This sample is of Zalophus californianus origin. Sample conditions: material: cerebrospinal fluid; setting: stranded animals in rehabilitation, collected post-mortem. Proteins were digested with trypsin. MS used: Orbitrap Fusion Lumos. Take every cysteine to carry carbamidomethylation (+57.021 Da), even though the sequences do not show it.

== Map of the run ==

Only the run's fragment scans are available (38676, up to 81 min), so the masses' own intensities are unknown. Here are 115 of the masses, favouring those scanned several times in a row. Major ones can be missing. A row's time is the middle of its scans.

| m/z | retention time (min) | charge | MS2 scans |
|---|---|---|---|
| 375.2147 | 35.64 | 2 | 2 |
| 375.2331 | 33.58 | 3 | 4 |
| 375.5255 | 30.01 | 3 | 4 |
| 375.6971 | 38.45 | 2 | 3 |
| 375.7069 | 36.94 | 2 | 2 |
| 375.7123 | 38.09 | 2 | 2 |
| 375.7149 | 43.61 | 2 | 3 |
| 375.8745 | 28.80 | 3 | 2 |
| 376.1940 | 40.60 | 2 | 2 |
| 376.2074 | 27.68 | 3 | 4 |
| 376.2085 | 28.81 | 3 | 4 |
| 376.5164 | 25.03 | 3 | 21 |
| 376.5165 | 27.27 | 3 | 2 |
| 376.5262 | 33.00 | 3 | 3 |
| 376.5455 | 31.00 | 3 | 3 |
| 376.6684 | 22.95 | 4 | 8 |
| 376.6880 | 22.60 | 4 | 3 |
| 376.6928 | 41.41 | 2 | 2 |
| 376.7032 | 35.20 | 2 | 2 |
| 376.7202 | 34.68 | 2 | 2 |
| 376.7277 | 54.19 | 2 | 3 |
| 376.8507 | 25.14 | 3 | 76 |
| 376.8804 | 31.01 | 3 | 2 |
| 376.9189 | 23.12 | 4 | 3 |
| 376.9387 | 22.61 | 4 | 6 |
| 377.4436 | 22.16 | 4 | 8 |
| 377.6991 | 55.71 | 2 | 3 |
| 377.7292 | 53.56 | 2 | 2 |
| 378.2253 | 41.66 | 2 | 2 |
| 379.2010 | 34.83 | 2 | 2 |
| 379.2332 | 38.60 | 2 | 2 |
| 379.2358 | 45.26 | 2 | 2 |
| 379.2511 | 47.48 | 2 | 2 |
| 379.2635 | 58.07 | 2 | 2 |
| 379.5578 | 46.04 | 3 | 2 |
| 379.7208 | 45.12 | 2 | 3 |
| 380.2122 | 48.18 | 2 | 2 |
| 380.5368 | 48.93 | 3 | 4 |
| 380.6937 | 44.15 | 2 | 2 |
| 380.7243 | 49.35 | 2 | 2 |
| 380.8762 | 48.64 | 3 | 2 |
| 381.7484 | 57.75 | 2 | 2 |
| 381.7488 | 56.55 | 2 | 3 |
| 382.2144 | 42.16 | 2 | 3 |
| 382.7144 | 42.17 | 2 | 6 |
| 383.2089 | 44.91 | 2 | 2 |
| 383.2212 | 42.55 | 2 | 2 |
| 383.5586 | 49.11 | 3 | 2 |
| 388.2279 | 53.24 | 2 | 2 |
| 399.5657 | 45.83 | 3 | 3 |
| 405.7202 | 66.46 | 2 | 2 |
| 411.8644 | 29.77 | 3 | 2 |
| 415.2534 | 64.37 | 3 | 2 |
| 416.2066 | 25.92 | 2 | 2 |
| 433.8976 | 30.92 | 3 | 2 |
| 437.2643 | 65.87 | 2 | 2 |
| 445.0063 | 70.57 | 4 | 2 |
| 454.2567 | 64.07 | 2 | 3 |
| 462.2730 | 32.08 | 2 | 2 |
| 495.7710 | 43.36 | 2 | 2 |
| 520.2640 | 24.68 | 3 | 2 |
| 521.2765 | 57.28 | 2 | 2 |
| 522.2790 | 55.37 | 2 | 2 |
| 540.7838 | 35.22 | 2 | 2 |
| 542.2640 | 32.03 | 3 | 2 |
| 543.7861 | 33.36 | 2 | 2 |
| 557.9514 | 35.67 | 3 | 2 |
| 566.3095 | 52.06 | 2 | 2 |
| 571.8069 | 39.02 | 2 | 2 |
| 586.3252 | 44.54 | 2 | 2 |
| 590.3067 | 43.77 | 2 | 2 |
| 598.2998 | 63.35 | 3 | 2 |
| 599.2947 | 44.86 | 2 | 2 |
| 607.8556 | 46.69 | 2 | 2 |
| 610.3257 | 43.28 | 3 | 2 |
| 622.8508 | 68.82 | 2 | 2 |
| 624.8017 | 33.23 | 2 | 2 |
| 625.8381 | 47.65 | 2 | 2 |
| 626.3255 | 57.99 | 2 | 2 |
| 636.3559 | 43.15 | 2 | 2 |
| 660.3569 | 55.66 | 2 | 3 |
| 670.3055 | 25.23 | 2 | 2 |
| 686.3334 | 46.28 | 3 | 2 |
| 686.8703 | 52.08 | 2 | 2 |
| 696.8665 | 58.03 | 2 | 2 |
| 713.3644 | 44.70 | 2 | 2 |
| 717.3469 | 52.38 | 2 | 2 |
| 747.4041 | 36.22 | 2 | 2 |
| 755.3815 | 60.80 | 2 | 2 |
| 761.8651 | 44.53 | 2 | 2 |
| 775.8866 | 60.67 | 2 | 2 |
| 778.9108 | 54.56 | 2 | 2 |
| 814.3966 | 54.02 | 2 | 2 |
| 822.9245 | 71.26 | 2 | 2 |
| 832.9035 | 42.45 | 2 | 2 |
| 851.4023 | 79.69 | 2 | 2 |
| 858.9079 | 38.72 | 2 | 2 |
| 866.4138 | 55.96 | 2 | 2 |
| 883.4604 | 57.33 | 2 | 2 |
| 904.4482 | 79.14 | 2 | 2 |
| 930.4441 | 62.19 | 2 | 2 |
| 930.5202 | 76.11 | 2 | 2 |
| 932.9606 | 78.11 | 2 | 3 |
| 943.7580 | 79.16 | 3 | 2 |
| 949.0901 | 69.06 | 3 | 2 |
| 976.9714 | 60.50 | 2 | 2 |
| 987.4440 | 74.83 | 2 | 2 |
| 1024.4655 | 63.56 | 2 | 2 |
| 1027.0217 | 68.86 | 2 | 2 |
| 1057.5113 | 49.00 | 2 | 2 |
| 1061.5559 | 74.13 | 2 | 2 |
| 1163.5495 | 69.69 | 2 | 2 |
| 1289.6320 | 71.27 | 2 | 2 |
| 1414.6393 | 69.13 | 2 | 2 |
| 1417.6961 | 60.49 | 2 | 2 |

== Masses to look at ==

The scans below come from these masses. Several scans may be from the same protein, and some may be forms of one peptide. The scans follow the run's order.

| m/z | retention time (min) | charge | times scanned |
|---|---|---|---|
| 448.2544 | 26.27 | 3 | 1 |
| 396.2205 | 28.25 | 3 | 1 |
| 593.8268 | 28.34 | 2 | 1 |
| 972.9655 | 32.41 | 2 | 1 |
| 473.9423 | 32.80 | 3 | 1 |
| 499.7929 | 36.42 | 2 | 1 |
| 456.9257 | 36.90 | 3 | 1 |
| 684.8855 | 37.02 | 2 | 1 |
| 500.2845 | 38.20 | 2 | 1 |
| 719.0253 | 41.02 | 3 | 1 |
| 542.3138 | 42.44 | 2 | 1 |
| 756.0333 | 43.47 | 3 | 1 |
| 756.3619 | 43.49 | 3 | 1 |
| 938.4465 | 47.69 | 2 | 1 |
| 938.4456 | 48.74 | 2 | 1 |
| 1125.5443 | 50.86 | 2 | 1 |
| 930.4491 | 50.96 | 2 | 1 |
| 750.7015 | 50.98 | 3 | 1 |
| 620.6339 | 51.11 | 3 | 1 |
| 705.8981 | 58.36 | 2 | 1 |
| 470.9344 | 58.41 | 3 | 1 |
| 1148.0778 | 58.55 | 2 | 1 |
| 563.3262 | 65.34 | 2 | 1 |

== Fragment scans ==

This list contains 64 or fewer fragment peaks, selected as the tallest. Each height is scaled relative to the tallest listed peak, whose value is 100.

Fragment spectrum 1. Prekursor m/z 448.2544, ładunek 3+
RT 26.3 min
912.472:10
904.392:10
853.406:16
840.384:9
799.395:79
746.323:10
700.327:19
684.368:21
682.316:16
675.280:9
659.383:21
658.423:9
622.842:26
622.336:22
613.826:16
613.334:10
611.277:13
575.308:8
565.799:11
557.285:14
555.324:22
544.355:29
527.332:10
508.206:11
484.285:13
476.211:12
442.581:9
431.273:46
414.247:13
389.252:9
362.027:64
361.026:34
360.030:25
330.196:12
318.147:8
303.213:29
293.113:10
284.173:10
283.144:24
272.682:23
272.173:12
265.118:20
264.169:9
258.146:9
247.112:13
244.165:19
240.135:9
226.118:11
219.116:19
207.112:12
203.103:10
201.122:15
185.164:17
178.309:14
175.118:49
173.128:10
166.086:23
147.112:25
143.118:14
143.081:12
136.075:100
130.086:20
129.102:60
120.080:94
Peptide call: VLRDAEDLQKR, 99%
From: Apolipoprotein E (APOE, Q7M2U7)
Fragment matches: y1 = 175.118 | y2 = 303.213 | y3 = 431.273 | y4 = 544.355 | y4++ = 272.682 | y5 = 659.383 | y5++ = 330.196 | y9++ = 565.799 | y10++ = 622.336 | b4 = 484.285 | b5 = 555.324 | b6 = 684.368 | b7 = 799.395 | b8 = 912.472 | y3-NH3 = 414.247 | y4-NH3 = 527.332 | y4-NH3++ = 264.169 | y9-NH3++ = 557.285 | y10-H2O++ = 613.334 | y10-NH3++ = 613.826 | a2 = 185.164 | p-NH3+++ = 442.581 | y10++ 13C = 622.842

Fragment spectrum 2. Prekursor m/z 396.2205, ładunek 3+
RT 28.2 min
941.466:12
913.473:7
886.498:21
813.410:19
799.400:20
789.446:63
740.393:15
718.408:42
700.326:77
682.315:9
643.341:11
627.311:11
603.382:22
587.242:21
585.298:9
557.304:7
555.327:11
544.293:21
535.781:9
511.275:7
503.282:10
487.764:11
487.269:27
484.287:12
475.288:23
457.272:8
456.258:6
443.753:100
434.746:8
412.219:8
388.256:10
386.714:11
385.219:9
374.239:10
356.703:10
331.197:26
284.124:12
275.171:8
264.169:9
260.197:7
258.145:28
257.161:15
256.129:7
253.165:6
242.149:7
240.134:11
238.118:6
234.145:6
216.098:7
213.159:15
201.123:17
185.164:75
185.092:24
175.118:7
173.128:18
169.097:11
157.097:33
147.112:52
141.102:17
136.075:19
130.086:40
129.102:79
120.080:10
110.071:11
Relative to scan 1, the neutral mass is about 156.10 Da lighter. Shared peaks include scan 1's b4, b5 and b7. Moved by the same mass, divided by the ion's charge: that scan's y2 to 147.112 (y1 here), y3 to 275.171 (y2 here), y4 to 388.256 (y3 here), y5 to 503.282 (y4 here), y10++ to 544.293 (y9++ here).
Peptide call: VLRDAEDLQK, 99%
From: Apolipoprotein E (APOE, Q7M2U7)
Fragment matches: y1 = 147.112 | y2 = 275.171 | y3 = 388.256 | y4 = 503.282 | y9++ = 544.293 | b2 = 213.159 | b4 = 484.287 | b5 = 555.327 | b7 = 799.400 | y1-H2O = 129.102 | y1-NH3 = 130.086 | y2-H2O = 257.161 | y2-NH3 = 258.145 | y9-NH3++ = 535.781 | a2 = 185.164 | int(LRD) = 385.219 | int(LRDA) = 456.258
Probable second peptide in the scan: VLSPADKTNIK (3+), giving y2 = 260.197 | y3 = 374.239 | y4 = 475.288 | y5 = 603.382 | y6 = 718.408 | y7 = 789.446 | y8 = 886.498

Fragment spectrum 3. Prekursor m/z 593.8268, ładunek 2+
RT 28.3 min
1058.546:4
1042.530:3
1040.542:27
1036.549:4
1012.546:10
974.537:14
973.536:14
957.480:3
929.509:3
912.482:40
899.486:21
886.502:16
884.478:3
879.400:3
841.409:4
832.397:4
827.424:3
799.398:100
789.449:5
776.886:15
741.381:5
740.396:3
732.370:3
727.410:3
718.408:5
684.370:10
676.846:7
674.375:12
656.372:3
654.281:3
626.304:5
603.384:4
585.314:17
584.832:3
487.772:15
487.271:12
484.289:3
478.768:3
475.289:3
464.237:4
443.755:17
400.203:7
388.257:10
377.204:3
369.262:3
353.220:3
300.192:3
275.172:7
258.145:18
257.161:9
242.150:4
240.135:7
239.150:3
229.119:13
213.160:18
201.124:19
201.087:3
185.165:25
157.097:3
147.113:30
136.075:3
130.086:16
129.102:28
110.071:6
The same neutral mass as scan 2, at another charge and at about the same time. Shared peaks include scan 2's b2, b4, b7, y1, y2 and y3.
Peptide call: VLRDAEDLQK, 99%
From: Apolipoprotein E (APOE, Q7M2U7)
Fragment matches: y1 = 147.113 | y2 = 275.172 | y3 = 388.257 | b2 = 213.160 | b3 = 369.262 | b4 = 484.289 | b6 = 684.370 | b7 = 799.398 | b7++ = 400.203 | b8 = 912.482 | b9 = 1040.542 | y1-H2O = 129.102 | y1-NH3 = 130.086 | y2-H2O = 257.161 | y2-NH3 = 258.145 | a2 = 185.165 | a6 = 656.372 | a9 = 1012.546 | p-NH3++ = 585.314 | int(AE) = 201.087 | int(DL-CO) = 201.124 | int(DL) = 229.119 | int(LQ) = 242.150
Probable second peptide in the scan: VLSPADKTNIK (2+), giving b3 = 300.192 | y4 = 475.289 | y5 = 603.384 | y6 = 718.408 | y7 = 789.449 | y8 = 886.502 | y9 = 973.536

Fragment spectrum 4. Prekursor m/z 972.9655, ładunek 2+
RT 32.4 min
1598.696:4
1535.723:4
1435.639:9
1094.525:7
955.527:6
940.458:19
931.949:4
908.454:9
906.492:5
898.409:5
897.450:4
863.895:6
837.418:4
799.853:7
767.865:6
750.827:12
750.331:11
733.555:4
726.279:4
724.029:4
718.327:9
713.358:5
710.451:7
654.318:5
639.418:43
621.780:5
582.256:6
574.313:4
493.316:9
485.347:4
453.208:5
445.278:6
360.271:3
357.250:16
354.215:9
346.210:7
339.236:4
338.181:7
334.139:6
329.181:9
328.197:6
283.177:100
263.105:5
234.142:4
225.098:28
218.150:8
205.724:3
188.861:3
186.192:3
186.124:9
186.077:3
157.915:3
Peptide call: SHLDEVREQM(ox)EEVQAK via the M+1 peak, 99%
From: Apolipoprotein E (APOE, Q7M2U7)
Fragment matches: y2 = 218.150 | y3 = 346.210 | y4 = 445.278 | y5 = 574.313 | b2 = 225.098 | b3 = 338.181 | b4 = 453.208 | b5 = 582.256 | b7 = 837.418 | b9 = 1094.525 | b12++ = 750.331 | b13 = 1598.696 | b13++ = 799.853 | b14++ = 863.895 | y3-H2O = 328.197 | y3-NH3 = 329.181 | b12-CH4SO = 1435.639 | p-CH4SO++ = 940.458 | b12++ 13C = 750.827

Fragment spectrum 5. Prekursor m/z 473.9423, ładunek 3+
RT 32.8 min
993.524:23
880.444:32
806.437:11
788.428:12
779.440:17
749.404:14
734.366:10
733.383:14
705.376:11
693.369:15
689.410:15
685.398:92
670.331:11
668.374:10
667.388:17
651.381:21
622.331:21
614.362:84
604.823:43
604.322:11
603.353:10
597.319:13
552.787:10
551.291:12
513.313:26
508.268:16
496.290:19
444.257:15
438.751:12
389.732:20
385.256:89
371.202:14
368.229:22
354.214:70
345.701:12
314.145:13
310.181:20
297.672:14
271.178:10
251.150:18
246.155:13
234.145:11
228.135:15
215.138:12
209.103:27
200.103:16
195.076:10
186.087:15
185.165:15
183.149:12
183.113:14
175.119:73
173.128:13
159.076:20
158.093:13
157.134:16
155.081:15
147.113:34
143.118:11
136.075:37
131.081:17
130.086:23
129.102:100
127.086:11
Peptide call: HAKVDALATQPLR, 99%
From: Apolipoprotein E (APOE, Q7M2U7)
Fragment matches: y1 = 175.119 | y3 = 385.256 | y4 = 513.313 | y5 = 614.362 | y6 = 685.398 | b2 = 209.103 | b5 = 551.291 | b6 = 622.331 | y1-NH3 = 158.093 | y2-NH3 = 271.178 | y3-NH3 = 368.229 | y4-NH3 = 496.290 | y6-H2O = 667.388 | y6-NH3 = 668.374 | b6-H2O = 604.322

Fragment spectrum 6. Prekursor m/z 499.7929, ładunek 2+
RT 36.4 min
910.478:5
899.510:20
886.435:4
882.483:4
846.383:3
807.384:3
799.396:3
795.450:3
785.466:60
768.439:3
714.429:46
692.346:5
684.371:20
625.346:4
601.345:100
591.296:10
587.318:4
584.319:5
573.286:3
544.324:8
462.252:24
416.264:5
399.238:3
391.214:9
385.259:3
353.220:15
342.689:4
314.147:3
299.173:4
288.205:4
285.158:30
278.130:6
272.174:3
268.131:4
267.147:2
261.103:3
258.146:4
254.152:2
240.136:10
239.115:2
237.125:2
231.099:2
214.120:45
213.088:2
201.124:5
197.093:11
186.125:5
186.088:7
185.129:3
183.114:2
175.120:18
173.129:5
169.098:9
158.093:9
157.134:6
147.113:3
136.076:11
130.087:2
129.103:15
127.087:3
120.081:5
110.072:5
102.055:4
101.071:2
Peptide call: VNALGQQLR, 99%
From: Apolipoprotein E (APOE, Q7M2U7)
Fragment matches: y1 = 175.120 | y2 = 288.205 | y3 = 416.264 | y4 = 544.324 | y5 = 601.345 | y6 = 714.429 | y7 = 785.466 | y8 = 899.510 | b2 = 214.120 | b3 = 285.158 | y1-NH3 = 158.093 | y3-NH3 = 399.238 | y5-NH3 = 584.319 | y7-NH3 = 768.439 | y8-NH3 = 882.483 | b2-NH3 = 197.093 | b3-H2O = 267.147 | b3-NH3 = 268.131 | a2 = 186.125 | int(AL-CO) = 157.134 | int(AL) = 185.129 | int(NA) = 186.088 | int(NAL) = 299.173 | int(GQQ) = 314.147 | Imm-Q = 101.071

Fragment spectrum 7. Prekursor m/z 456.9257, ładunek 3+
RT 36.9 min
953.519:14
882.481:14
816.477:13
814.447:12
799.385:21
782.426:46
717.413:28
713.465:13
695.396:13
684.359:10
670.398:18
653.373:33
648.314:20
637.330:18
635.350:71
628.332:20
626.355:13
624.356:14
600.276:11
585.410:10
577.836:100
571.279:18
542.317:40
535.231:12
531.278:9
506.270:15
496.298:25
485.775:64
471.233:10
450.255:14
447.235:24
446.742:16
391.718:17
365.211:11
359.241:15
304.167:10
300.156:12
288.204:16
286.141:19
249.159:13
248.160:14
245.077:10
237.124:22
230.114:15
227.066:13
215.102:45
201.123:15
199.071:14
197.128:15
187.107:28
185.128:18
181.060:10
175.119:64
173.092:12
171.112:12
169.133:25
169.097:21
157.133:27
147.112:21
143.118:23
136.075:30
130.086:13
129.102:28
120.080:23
Peptide call: VDALATQPLRER, 99%
From: Apolipoprotein E (APOE, Q7M2U7)
Fragment matches: y1 = 175.119 | y5 = 670.398 | y7++ = 450.255 | y8++ = 485.775 | y9++ = 542.317 | y10++ = 577.836 | y11++ = 635.350 | b2 = 215.102 | b3 = 286.141 | y5-NH3 = 653.373 | y7-NH3 = 882.481 | y8-NH3 = 953.519 | a2 = 187.107 | int(DAL) = 300.156

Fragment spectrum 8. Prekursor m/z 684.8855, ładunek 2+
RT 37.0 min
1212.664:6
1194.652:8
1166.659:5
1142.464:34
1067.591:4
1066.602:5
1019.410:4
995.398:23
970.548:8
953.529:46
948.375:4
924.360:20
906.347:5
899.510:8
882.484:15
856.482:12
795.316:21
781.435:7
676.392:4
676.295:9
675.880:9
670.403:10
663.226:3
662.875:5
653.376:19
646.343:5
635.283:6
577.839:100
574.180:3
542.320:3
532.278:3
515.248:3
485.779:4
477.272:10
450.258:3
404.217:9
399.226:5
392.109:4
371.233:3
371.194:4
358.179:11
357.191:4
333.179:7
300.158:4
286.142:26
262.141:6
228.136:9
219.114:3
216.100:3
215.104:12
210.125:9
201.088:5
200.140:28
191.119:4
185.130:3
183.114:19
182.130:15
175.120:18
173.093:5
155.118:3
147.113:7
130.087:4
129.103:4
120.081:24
Same neutral mass as scan 7, in a different charge state and at about the same time. The peaks in common include scan 7's b2, b3, y1, y5, y7++, y8++, y9++ and y10++.
Peptide call: VDALATQPLRER, 99%
From: Apolipoprotein E (APOE, Q7M2U7)
Fragment matches: y1 = 175.120 | y5 = 670.403 | y7 = 899.510 | y7++ = 450.258 | y8 = 970.548 | y8++ = 485.779 | y9++ = 542.320 | y10++ = 577.839 | b2 = 215.104 | b3 = 286.142 | b4 = 399.226 | b11 = 1194.652 | y5-NH3 = 653.376 | y6-NH3 = 781.435 | y7-NH3 = 882.484 | y8-NH3 = 953.529 | y9-NH3 = 1066.602 | a4 = 371.233 | a11 = 1166.659 | p-H2O++ = 675.880 | int(AT) = 173.093 | int(AL) = 185.130 | int(DAL) = 300.158 | int(DALA) = 371.194

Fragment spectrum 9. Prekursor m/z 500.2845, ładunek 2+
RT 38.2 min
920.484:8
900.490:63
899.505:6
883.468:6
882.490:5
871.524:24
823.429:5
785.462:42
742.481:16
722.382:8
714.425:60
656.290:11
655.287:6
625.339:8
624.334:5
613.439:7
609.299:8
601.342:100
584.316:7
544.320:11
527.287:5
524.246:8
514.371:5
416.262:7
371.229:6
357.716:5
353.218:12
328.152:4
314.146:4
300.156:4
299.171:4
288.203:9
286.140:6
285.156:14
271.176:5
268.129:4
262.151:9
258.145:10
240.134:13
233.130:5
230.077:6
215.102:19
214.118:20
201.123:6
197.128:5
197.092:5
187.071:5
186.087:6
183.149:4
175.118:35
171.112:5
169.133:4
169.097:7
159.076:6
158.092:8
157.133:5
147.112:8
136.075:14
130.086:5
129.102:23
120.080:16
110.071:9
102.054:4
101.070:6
Compared with scan 6, the neutral mass is about 0.98 Da heavier. The peaks in common include that scan's y1, y2, y3, y4, y5, y6 and y7. Shifted by that mass: that scan's b2 to 215.102, b3 to 286.140, y8 to 900.490.
Peptide call: VN(deam)ALGQQLR, 98%
From: Apolipoprotein E (APOE, Q7M2U7)
Fragment matches: y1 = 175.118 | y2 = 288.203 | y3 = 416.262 | y4 = 544.320 | y5 = 601.342 | y6 = 714.425 | y6++ = 357.716 | y7 = 785.462 | y8 = 900.490 | b2 = 215.102 | b3 = 286.140 | y1-NH3 = 158.092 | y2-NH3 = 271.176 | y5-NH3 = 584.316 | y8-NH3 = 883.468 | b2-H2O = 197.092 | b3-H2O = 268.129 | a3 = 258.145 | int(N(deam)A-CO) = 159.076 | int(LG) = 171.112 | int(GQ) = 186.087 | int(N(deam)A) = 187.071 | int(LGQ) = 299.171 | int(N(deam)AL) = 300.156 | int(GQQ) = 314.146 | Imm-Q = 101.070

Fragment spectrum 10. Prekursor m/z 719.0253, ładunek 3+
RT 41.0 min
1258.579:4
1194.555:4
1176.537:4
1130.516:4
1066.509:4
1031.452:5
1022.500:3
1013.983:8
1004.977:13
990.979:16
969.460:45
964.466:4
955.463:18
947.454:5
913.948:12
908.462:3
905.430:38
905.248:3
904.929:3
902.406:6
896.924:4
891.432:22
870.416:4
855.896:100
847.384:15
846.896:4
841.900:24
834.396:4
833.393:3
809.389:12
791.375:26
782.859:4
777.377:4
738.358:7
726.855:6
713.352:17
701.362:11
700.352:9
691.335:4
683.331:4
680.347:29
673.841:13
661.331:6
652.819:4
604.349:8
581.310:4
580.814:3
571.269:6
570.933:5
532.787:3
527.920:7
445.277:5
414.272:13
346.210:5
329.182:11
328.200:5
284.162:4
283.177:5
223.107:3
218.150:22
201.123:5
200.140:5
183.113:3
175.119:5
Peptide call: ARSHLDEVREQMEEVQAK, 99%
From: Apolipoprotein E (APOE, Q7M2U7)
Fragment matches: y2 = 218.150 | y3 = 346.210 | y4 = 445.277 | y7 = 834.396 | y11++ = 673.841 | y12++ = 738.358 | y16++ = 964.466 | b6 = 680.347 | b7 = 809.389 | b8 = 908.462 | b9++ = 532.787 | b11++ = 661.331 | b12++ = 726.855 | b13++ = 791.375 | b14++ = 855.896 | b15++ = 905.430 | b16++ = 969.460 | b17++ = 1004.977 | y2-H2O = 200.140 | y2-NH3 = 201.123 | y3-H2O = 328.200 | y3-NH3 = 329.182 | y16-H2O++ = 955.463 | b8-NH3 = 891.432 | b11-NH3++ = 652.819 | b13-NH3++ = 782.859 | b14-H2O++ = 846.896 | b14-NH3++ = 847.384 | b15-NH3++ = 896.924 | p-NH3+++ = 713.352

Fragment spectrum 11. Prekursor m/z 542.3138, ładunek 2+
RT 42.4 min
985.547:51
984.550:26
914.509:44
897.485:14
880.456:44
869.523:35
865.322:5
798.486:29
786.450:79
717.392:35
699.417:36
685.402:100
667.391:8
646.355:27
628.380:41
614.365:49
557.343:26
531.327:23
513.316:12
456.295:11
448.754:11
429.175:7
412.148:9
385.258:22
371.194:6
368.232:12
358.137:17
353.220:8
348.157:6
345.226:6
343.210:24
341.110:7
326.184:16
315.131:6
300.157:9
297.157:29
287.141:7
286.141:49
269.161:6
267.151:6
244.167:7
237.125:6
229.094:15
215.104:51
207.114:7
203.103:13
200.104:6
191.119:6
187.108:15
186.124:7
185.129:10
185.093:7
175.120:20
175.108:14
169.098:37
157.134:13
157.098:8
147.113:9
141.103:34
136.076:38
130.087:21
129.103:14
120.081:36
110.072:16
Against scan 7, the neutral mass is about 285.14 Da lighter. Recurring here: that scan's b2, b3 and y1. Moved by the same mass: scan 7's y5 to 385.258 (y3 here).
Peptide call: VDALATQPLR, 99%
From: Apolipoprotein E (APOE, Q7M2U7)
Fragment matches: y1 = 175.120 | y3 = 385.258 | y4 = 513.316 | y5 = 614.365 | y6 = 685.402 | y7 = 798.486 | y8 = 869.523 | y9 = 984.550 | b2 = 215.104 | b3 = 286.141 | y3-NH3 = 368.232 | y6-H2O = 667.391 | a2 = 187.108 | int(DAL) = 300.157 | int(DALA) = 371.194

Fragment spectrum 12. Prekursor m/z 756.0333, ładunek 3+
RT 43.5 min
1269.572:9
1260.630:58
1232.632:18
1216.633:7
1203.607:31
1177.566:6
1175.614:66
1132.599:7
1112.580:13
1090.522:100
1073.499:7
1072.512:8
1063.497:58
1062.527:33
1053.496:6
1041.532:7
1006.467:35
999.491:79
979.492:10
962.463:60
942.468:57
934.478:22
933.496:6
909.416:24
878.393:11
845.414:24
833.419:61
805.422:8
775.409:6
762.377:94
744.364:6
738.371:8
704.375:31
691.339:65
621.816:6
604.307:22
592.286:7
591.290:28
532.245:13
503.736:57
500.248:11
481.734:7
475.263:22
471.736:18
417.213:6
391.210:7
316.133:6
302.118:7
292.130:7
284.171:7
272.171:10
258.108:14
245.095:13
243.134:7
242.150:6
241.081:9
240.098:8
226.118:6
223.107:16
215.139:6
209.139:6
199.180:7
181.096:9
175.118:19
Peptide call: AYRAELEEQLGPM(ox)ASETQAR, 99%
From: Apolipoprotein E (APOE, Q7M2U7)
Fragment matches: y1 = 175.118 | y4 = 475.263 | y5 = 604.307 | y6 = 691.339 | y7 = 762.377 | y8 = 909.416 | y9 = 1006.467 | y9++ = 503.736 | y10 = 1063.497 | y10++ = 532.245 | b3 = 391.210 | b5 = 591.290 | b6 = 704.375 | b7 = 833.419 | b7++ = 417.213 | b8 = 962.463 | b8++ = 481.734 | b9 = 1090.522 | b10 = 1203.607 | b11 = 1260.630 | y7-H2O = 744.364 | y8-CH4SO = 845.414 | y9-CH4SO = 942.468 | y9-CH4SO++ = 471.736 | y10-CH4SO = 999.491 | y10-CH4SO++ = 500.248 | y11-CH4SO = 1112.580 | b9-H2O = 1072.512 | b9-NH3 = 1073.499 | b11-H2O++ = 621.816 | a7 = 805.422 | a9 = 1062.527 | a10 = 1175.614 | a11 = 1232.632 | int(EL-CO) = 215.139 | int(EQ-H2O) = 240.098 | int(QL) = 242.150 | int(EL) = 243.134 | int(PM(ox)) = 245.095 | int(EQ) = 258.108 | int(GPM(ox)) = 302.118 | int(PM(ox)A) = 316.133

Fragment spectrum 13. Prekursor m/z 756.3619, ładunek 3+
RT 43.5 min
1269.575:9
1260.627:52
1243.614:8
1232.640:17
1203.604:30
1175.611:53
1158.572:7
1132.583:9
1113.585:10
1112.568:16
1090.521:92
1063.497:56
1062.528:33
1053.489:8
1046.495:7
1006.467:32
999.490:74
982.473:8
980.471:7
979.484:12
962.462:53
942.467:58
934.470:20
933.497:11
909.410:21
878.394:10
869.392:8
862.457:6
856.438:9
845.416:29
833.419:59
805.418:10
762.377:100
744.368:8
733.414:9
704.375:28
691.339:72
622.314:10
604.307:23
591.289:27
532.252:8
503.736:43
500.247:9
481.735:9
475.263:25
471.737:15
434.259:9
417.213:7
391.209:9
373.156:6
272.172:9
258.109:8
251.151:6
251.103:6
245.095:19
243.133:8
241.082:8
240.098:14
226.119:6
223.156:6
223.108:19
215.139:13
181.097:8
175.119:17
Peptide call: AYRAELEEQLGPM(ox)ASETQAR via the M+1 peak, 85%
From: Apolipoprotein E (APOE, Q7M2U7)
Fragment matches: y1 = 175.119 | y4 = 475.263 | y5 = 604.307 | y6 = 691.339 | y7 = 762.377 | y8 = 909.410 | y9 = 1006.467 | y9++ = 503.736 | y10 = 1063.497 | y10++ = 532.252 | b3 = 391.209 | b5 = 591.289 | b6 = 704.375 | b7 = 833.419 | b7++ = 417.213 | b8 = 962.462 | b8++ = 481.735 | b9 = 1090.521 | b10 = 1203.604 | b11 = 1260.627 | b19++ = 1046.495 | y7-H2O = 744.368 | y8-CH4SO = 845.416 | y9-CH4SO = 942.467 | y9-CH4SO++ = 471.737 | y10-CH4SO = 999.490 | y10-CH4SO++ = 500.247 | y11-CH4SO = 1112.568 | y11-H2O = 1158.572 | a7 = 805.418 | a8 = 934.470 | a9 = 1062.528 | a10 = 1175.611 | a11 = 1232.640 | int(EL-CO) = 215.139 | int(EQ-H2O) = 240.098 | int(EL) = 243.133 | int(PM(ox)) = 245.095 | int(EQ) = 258.109 | int(GPM(ox)A) = 373.156

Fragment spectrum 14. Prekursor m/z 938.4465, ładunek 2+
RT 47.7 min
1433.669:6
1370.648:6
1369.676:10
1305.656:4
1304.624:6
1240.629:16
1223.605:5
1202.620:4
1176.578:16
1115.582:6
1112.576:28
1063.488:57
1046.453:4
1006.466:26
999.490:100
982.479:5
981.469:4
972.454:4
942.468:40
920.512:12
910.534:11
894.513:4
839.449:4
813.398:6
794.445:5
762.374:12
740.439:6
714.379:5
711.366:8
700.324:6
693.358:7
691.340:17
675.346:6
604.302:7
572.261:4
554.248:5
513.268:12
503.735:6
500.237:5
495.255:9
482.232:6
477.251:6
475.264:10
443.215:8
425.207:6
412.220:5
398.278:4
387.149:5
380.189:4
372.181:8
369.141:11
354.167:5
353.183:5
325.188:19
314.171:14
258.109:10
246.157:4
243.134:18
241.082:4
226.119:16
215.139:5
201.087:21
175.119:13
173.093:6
Compared with scan 12, the neutral mass is about 390.20 Da lighter. The peaks in common include scan 12's y1, y4, y5, y6, y7, y9, y9++ and y10. Shifted by that mass: that scan's b5 to 201.087 (b2 here), b6 to 314.171 (b3 here), b7 to 443.215 (b4 here), b8 to 572.261 (b5 here), b9 to 700.324 (b6 here).
Peptide call: AELEEQLGPM(ox)ASETQAR, 99%
From: Apolipoprotein E (APOE, Q7M2U7)
Fragment matches: y1 = 175.119 | y2 = 246.157 | y4 = 475.264 | y5 = 604.302 | y6 = 691.340 | y7 = 762.374 | y9 = 1006.466 | y9++ = 503.735 | y10 = 1063.488 | y11 = 1176.578 | y12 = 1304.624 | y13 = 1433.669 | b2 = 201.087 | b3 = 314.171 | b4 = 443.215 | b5 = 572.261 | b6 = 700.324 | b7 = 813.398 | y9-CH4SO = 942.468 | y10-CH4SO = 999.490 | y10-NH3 = 1046.453 | y11-CH4SO = 1112.576 | y12-CH4SO = 1240.629 | y13-CH4SO = 1369.676 | b4-H2O = 425.207 | b5-H2O = 554.248 | a2 = 173.093 | int(EEQ-H2O) = 369.141 | int(EEQ) = 387.149 | int(LEEQ) = 500.237

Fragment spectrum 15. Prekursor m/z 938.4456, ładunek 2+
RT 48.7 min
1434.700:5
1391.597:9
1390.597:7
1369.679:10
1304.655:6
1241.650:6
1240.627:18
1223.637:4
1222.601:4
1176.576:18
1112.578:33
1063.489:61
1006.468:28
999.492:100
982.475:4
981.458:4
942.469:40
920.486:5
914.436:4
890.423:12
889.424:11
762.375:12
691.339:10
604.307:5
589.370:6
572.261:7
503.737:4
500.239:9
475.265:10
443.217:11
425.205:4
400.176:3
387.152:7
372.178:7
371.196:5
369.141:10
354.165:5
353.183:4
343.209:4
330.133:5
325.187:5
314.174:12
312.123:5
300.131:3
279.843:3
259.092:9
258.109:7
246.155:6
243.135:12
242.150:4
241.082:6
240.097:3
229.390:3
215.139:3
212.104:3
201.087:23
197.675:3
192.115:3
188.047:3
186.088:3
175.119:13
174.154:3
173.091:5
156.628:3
Same precursor as scan 14. Recurring here: that scan's y4, y5, y6, y7, y9, y9++, y10 and y11.
Peptide call: AELEEQLGPM(ox)ASETQAR, 99%
From: Apolipoprotein E (APOE, Q7M2U7)
Fragment matches: y1 = 175.119 | y2 = 246.155 | y4 = 475.265 | y5 = 604.307 | y6 = 691.339 | y7 = 762.375 | y9 = 1006.468 | y9++ = 503.737 | y10 = 1063.489 | y11 = 1176.576 | b2 = 201.087 | b3 = 314.174 | b4 = 443.217 | b5 = 572.261 | y9-CH4SO = 942.469 | y10-CH4SO = 999.492 | y11-CH4SO = 1112.578 | y12-CH4SO = 1240.627 | y13-CH4SO = 1369.679 | b4-H2O = 425.205 | a2 = 173.091 | int(EQL-H2O) = 353.183 | int(EEQ-H2O) = 369.141 | int(EQL) = 371.196 | int(ELE) = 372.178 | int(EEQ) = 387.152 | int(LEEQ) = 500.239

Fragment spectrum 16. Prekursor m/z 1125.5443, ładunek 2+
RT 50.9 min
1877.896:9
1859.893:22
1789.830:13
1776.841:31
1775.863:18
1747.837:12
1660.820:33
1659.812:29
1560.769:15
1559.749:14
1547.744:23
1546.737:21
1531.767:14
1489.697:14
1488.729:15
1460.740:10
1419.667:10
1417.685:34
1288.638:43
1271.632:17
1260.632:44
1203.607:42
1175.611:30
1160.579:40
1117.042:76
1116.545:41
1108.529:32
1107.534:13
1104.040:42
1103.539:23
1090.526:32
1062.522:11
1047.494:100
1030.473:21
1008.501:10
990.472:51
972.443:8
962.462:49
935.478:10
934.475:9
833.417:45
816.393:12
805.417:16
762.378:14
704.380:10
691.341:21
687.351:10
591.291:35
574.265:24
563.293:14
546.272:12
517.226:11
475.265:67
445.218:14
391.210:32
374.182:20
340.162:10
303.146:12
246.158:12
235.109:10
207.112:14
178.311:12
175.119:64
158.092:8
Relative to scan 12, this peptide measures about 16.00 Da lighter. Recurring here: scan 12's b8, b9, b10, b11, y1, y4, y6 and y7. Moved by the same mass: scan 12's y9 to 990.472, y10 to 1047.494.
Peptide call: AYRAELEEQLGPMASETQAR, 99%
From: Apolipoprotein E (APOE, Q7M2U7)
Fragment matches: y1 = 175.119 | y2 = 246.158 | y4 = 475.265 | y6 = 691.341 | y7 = 762.378 | y9 = 990.472 | y10 = 1047.494 | y11 = 1160.579 | y12 = 1288.638 | y13 = 1417.685 | y14 = 1546.737 | y15 = 1659.812 | y17 = 1859.893 | y18++ = 1008.501 | b2 = 235.109 | b3 = 391.210 | b5 = 591.291 | b6 = 704.380 | b7 = 833.417 | b8 = 962.462 | b9 = 1090.526 | b10 = 1203.607 | b11 = 1260.632 | b13 = 1488.729 | b14 = 1559.749 | y1-NH3 = 158.092 | y10-NH3 = 1030.473 | b3-NH3 = 374.182 | b4-NH3 = 445.218 | b5-NH3 = 574.265 | b6-NH3 = 687.351 | b7-NH3 = 816.393 | a2 = 207.112 | a5 = 563.293 | a9 = 1062.522 | a10 = 1175.611 | a14 = 1531.767 | p-H2O++ = 1116.545 | p-NH3++ = 1117.042 | y14 13C = 1547.744 | y15 13C = 1660.820

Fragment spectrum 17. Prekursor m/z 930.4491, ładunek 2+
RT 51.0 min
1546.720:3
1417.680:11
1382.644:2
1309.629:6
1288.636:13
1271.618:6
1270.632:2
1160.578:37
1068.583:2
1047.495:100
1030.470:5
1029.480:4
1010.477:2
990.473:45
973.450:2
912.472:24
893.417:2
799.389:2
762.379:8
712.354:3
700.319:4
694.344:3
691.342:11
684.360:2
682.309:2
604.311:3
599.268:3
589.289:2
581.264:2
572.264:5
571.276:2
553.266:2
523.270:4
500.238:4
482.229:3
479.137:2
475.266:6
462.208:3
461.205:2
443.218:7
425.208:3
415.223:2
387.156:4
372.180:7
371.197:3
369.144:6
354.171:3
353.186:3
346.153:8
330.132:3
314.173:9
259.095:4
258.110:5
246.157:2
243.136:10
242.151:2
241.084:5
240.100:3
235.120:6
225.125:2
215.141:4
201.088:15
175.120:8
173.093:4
Compared with scan 15, the neutral mass is about 15.99 Da lighter. Recurring here: scan 15's b4, b5, y1, y2, y4, y5, y6 and y7. Shifted by that mass: that scan's y9 to 990.473, y10 to 1047.495, y11 to 1160.578.
Peptide call: AELEEQLGPMASETQAR, 99%
From: Apolipoprotein E (APOE, Q7M2U7)
Fragment matches: y1 = 175.120 | y2 = 246.157 | y4 = 475.266 | y5 = 604.311 | y6 = 691.342 | y7 = 762.379 | y8 = 893.417 | y9 = 990.473 | y10 = 1047.495 | y11 = 1160.578 | y12 = 1288.636 | y13 = 1417.680 | y14 = 1546.720 | b2 = 201.088 | b3 = 314.173 | b4 = 443.218 | b5 = 572.264 | b6 = 700.319 | y9-NH3 = 973.450 | y10-H2O = 1029.480 | y10-NH3 = 1030.470 | y12-H2O = 1270.632 | y12-NH3 = 1271.618 | b4-H2O = 425.208 | b6-H2O = 682.309 | a2 = 173.093 | a4 = 415.223 | int(EL-CO) = 215.141 | int(EL-H2O) = 225.125 | int(EQ-H2O) = 240.100 | int(EE-H2O) = 241.084 | int(QL) = 242.151 | int(EL) = 243.136 | int(EQ) = 258.110 | int(EE) = 259.095 | int(EQL-H2O) = 353.186 | int(ELE-H2O) = 354.171 | int(EEQ-H2O) = 369.144 | int(EQL) = 371.197 | int(ELE) = 372.180 | int(EEQ) = 387.156 | int(LEEQ) = 500.238

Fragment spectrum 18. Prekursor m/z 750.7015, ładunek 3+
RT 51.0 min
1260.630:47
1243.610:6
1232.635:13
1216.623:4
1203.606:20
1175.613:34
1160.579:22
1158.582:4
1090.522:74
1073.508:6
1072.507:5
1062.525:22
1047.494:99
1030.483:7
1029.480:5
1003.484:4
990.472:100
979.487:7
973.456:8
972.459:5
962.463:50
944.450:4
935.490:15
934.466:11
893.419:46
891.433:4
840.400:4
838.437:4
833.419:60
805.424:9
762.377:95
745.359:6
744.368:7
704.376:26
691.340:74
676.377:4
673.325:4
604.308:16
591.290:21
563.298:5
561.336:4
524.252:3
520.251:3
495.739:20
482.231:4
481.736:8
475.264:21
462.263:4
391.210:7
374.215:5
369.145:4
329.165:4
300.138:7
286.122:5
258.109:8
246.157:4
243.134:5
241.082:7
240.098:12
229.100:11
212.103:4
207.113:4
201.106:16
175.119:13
The same neutral mass as scan 16, at another charge and at about the same time. Recurring here: that scan's y1, y2, y4, y6, y7, y9, y10 and y11.
Peptide call: AYRAELEEQLGPMASETQAR, 99%
From: Apolipoprotein E (APOE, Q7M2U7)
Fragment matches: y1 = 175.119 | y2 = 246.157 | y3 = 374.215 | y4 = 475.264 | y5 = 604.308 | y6 = 691.340 | y7 = 762.377 | y8 = 893.419 | y9 = 990.472 | y9++ = 495.739 | y10 = 1047.494 | y10++ = 524.252 | y11 = 1160.579 | b3 = 391.210 | b5 = 591.290 | b6 = 704.376 | b7 = 833.419 | b8 = 962.463 | b8++ = 481.736 | b9 = 1090.522 | b10 = 1203.606 | b11 = 1260.630 | y6-H2O = 673.325 | y7-H2O = 744.368 | y9-H2O = 972.459 | y10-H2O = 1029.480 | b8-H2O = 944.450 | b9-H2O = 1072.507 | b11-NH3 = 1243.610 | a2 = 207.113 | a5 = 563.298 | a6 = 676.377 | a7 = 805.424 | a8 = 934.466 | a9 = 1062.525 | a10 = 1175.613 | a11 = 1232.635 | int(PM-CO) = 201.106 | int(PM) = 229.100 | int(EQ-H2O) = 240.098 | int(EL) = 243.134 | int(EQ) = 258.109 | int(GPM) = 286.122 | int(PMA) = 300.138 | int(YRAE) = 520.251 | b9-H2O 13C = 1073.508

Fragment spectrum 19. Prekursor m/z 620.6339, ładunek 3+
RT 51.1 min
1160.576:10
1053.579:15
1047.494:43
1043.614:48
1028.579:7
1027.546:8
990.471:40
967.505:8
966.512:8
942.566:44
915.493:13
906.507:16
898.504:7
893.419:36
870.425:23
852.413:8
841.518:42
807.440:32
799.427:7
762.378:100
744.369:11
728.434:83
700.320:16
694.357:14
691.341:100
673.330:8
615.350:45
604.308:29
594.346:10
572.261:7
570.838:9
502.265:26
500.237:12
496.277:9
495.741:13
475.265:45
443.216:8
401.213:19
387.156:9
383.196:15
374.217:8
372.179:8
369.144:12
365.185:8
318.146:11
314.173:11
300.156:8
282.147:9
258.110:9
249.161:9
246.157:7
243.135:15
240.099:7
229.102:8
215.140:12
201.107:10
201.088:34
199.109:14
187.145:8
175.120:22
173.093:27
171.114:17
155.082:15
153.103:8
Same neutral mass as scan 17, at another charge and at about the same time. Recurring here: that scan's y4, y5, y6, y7, y8, y9, y10 and y11.
Peptide call: AELEEQLGPMASETQAR, 99%
From: Apolipoprotein E (APOE, Q7M2U7)
Fragment matches: y1 = 175.120 | y2 = 246.157 | y3 = 374.217 | y4 = 475.265 | y5 = 604.308 | y6 = 691.341 | y7 = 762.378 | y8 = 893.419 | y9 = 990.471 | y9++ = 495.741 | y10 = 1047.494 | y11 = 1160.576 | b2 = 201.088 | b3 = 314.173 | b4 = 443.216 | b5 = 572.261 | b6 = 700.320 | b8 = 870.425 | y6-H2O = 673.330 | y7-H2O = 744.369 | b8-H2O = 852.413 | a2 = 173.093 | int(GP) = 155.082 | int(LG) = 171.114 | int(PM-CO) = 201.107 | int(EL-CO) = 215.140 | int(PM) = 229.102 | int(EQ-H2O) = 240.099 | int(EL) = 243.135 | int(EQ) = 258.110 | int(EEQ-H2O) = 369.144 | int(ELE) = 372.179 | int(EEQ) = 387.156 | int(LEEQ) = 500.237

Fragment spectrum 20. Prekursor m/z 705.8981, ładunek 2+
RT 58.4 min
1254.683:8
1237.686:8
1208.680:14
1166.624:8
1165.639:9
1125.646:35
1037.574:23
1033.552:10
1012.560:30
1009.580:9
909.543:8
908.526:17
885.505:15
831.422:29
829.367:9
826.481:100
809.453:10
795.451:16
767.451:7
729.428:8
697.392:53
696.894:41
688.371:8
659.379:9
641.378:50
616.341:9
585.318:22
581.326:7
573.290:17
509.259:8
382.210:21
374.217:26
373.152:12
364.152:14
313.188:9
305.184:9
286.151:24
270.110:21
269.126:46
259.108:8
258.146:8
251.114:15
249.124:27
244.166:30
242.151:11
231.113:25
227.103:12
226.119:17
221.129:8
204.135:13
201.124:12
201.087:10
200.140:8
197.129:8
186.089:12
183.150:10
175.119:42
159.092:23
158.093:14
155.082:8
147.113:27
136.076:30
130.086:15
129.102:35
Peptide call: ERLWPLLEQAR, 99%
From: Apolipoprotein E (APOE, Q7M2U7)
Fragment matches: y1 = 175.119 | y3 = 374.217 | y5 = 616.341 | y6 = 729.428 | y7 = 826.481 | y8 = 1012.560 | y9 = 1125.646 | y10++ = 641.378 | b2 = 286.151 | b4 = 585.318 | b6 = 795.451 | b7 = 908.526 | b8 = 1037.574 | b9 = 1165.639 | y1-NH3 = 158.093 | y7-NH3 = 809.453 | b2-NH3 = 269.126 | b3-NH3 = 382.210 | a8 = 1009.580 | p-H2O++ = 696.894 | p-NH3++ = 697.392 | int(PLLEQ) = 581.326 | Imm-W = 159.092

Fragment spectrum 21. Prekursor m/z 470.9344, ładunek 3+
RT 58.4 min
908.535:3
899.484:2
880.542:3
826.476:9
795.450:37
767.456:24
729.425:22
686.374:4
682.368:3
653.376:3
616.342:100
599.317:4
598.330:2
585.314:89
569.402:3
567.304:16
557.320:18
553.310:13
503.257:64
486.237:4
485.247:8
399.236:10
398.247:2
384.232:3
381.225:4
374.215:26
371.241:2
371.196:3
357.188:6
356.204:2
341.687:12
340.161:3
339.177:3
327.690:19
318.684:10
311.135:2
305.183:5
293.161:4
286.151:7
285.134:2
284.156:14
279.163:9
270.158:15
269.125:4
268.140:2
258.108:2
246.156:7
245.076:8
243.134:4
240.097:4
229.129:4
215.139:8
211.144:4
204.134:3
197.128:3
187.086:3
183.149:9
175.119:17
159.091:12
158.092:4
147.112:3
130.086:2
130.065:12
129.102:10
The same neutral mass as scan 20, in a different charge state and at about the same time. Recurring here: that scan's b4, b6, b7, y1, y3, y5, y6 and y7.
Peptide call: ERLWPLLEQAR, 99%
From: Apolipoprotein E (APOE, Q7M2U7)
Fragment matches: y1 = 175.119 | y2 = 246.156 | y3 = 374.215 | y4 = 503.257 | y5 = 616.342 | y6 = 729.425 | y7 = 826.476 | b2 = 286.151 | b3 = 399.236 | b4 = 585.314 | b4++ = 293.161 | b5 = 682.368 | b5++ = 341.687 | b6 = 795.450 | b7 = 908.535 | y1-NH3 = 158.092 | y2-NH3 = 229.129 | y3-H2O = 356.204 | y3-NH3 = 357.188 | y4-H2O = 485.247 | y5-H2O = 598.330 | y5-NH3 = 599.317 | b2-H2O = 268.140 | b2-NH3 = 269.125 | b3-H2O = 381.225 | b4-H2O = 567.304 | b4-H2O++ = 284.156 | a3 = 371.241 | a4 = 557.320 | a6 = 767.456 | a7 = 880.542 | int(PL-CO) = 183.149 | int(PL) = 211.144 | int(LE-CO) = 215.139 | int(EQ-H2O) = 240.097 | int(LE) = 243.134 | int(EQ) = 258.108 | int(LEQ) = 371.196 | Imm-W = 159.091

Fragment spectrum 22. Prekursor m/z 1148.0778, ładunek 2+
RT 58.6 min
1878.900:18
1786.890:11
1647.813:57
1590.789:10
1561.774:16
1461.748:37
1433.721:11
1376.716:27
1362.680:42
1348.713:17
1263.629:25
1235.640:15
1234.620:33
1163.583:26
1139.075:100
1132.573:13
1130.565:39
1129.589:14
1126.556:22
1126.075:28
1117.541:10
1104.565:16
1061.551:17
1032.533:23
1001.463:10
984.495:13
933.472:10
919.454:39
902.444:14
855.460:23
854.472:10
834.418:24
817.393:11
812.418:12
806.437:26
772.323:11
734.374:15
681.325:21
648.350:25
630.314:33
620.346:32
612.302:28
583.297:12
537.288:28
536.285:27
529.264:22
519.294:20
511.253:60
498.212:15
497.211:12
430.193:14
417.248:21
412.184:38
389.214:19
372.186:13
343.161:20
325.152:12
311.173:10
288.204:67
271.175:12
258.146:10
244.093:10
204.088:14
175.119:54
Peptide call: LSQYRGEVQAMLGQSTEELR, 99%
From: Apolipoprotein E (APOE, Q7M2U7)
Fragment matches: y1 = 175.119 | y2 = 288.204 | y3 = 417.248 | y6 = 734.374 | y8 = 919.454 | y9 = 1032.533 | y10 = 1163.583 | y11 = 1234.620 | y12 = 1362.680 | y13 = 1461.748 | y14 = 1590.789 | y15 = 1647.813 | y16++ = 902.444 | b5 = 648.350 | b7 = 834.418 | b8 = 933.472 | b9 = 1061.551 | b10 = 1132.573 | b11 = 1263.629 | b12 = 1376.716 | b13 = 1433.721 | b14 = 1561.774 | b17 = 1878.900 | y2-NH3 = 271.175 | y4-NH3 = 529.264 | y5-NH3 = 630.314 | y16-NH3 = 1786.890 | b3-H2O = 311.173 | b7-NH3 = 817.393 | a12 = 1348.713 | p-H2O++ = 1139.075

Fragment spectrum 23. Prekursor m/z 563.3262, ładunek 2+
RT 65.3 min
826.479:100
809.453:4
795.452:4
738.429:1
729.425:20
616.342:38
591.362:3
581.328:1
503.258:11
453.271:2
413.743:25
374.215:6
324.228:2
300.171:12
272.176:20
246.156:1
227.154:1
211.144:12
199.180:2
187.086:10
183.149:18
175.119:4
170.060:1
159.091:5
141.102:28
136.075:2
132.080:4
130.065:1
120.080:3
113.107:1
Relative to scan 21, this peptide measures about 285.14 Da lighter. The peaks in common include that scan's y1, y2, y3, y4, y5, y6 and y7. Shifted by that mass: scan 21's b4 to 300.171 (b2 here).
Peptide call: LWPLLEQAR, 98%
From: Apolipoprotein E (APOE, Q7M2U7)
Fragment matches: y1 = 175.119 | y2 = 246.156 | y3 = 374.215 | y4 = 503.258 | y5 = 616.342 | y6 = 729.425 | y7 = 826.479 | y7++ = 413.743 | b2 = 300.171 | y7-NH3 = 809.453 | a2 = 272.176 | int(PL-CO) = 183.149 | int(PL) = 211.144 | int(PLL) = 324.228 | int(PLLE) = 453.271 | int(PLLEQ) = 581.328 | Imm-W = 159.091

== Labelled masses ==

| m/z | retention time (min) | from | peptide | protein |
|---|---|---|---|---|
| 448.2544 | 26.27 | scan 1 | VLRDAEDLQKR | APOE |
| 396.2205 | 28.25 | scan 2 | VLRDAEDLQK | APOE |
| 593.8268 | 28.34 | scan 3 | VLRDAEDLQK | APOE |
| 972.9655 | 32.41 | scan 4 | SHLDEVREQM(ox)EEVQAK via the M+1 peak | APOE |
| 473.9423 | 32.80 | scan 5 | HAKVDALATQPLR | APOE |
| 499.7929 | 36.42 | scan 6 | VNALGQQLR | APOE |
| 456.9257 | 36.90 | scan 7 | VDALATQPLRER | APOE |
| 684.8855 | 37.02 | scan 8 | VDALATQPLRER | APOE |
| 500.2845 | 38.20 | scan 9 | VN(deam)ALGQQLR | APOE |
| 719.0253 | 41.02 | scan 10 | ARSHLDEVREQMEEVQAK | APOE |
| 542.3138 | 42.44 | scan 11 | VDALATQPLR | APOE |
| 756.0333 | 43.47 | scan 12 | AYRAELEEQLGPM(ox)ASETQAR | APOE |
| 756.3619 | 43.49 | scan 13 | AYRAELEEQLGPM(ox)ASETQAR via the M+1 peak | APOE |
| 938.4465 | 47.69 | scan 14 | AELEEQLGPM(ox)ASETQAR | APOE |
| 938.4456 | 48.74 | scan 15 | AELEEQLGPM(ox)ASETQAR | APOE |
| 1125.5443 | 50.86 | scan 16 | AYRAELEEQLGPMASETQAR | APOE |
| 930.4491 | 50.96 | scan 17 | AELEEQLGPMASETQAR | APOE |
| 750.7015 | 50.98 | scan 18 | AYRAELEEQLGPMASETQAR | APOE |
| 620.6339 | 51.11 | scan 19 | AELEEQLGPMASETQAR | APOE |
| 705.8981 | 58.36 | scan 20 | ERLWPLLEQAR | APOE |
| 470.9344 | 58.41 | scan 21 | ERLWPLLEQAR | APOE |
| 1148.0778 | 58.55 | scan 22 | LSQYRGEVQAMLGQSTEELR | APOE |
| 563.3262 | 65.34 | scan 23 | LWPLLEQAR | APOE |

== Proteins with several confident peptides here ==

- Scans 1, 2, 3, 4, 5, 6, 7, 8, 9, 10, 11, 12, 13, 14, 15, 16, 17, 18, 19, 20, 21, 22 and 23: 13 peptides of Apolipoprotein E (APOE, Q7M2U7). These scans cover residues 103-122, 145-164, 178-188, 209-219, 222-245 and 255-272 of its 329 residues.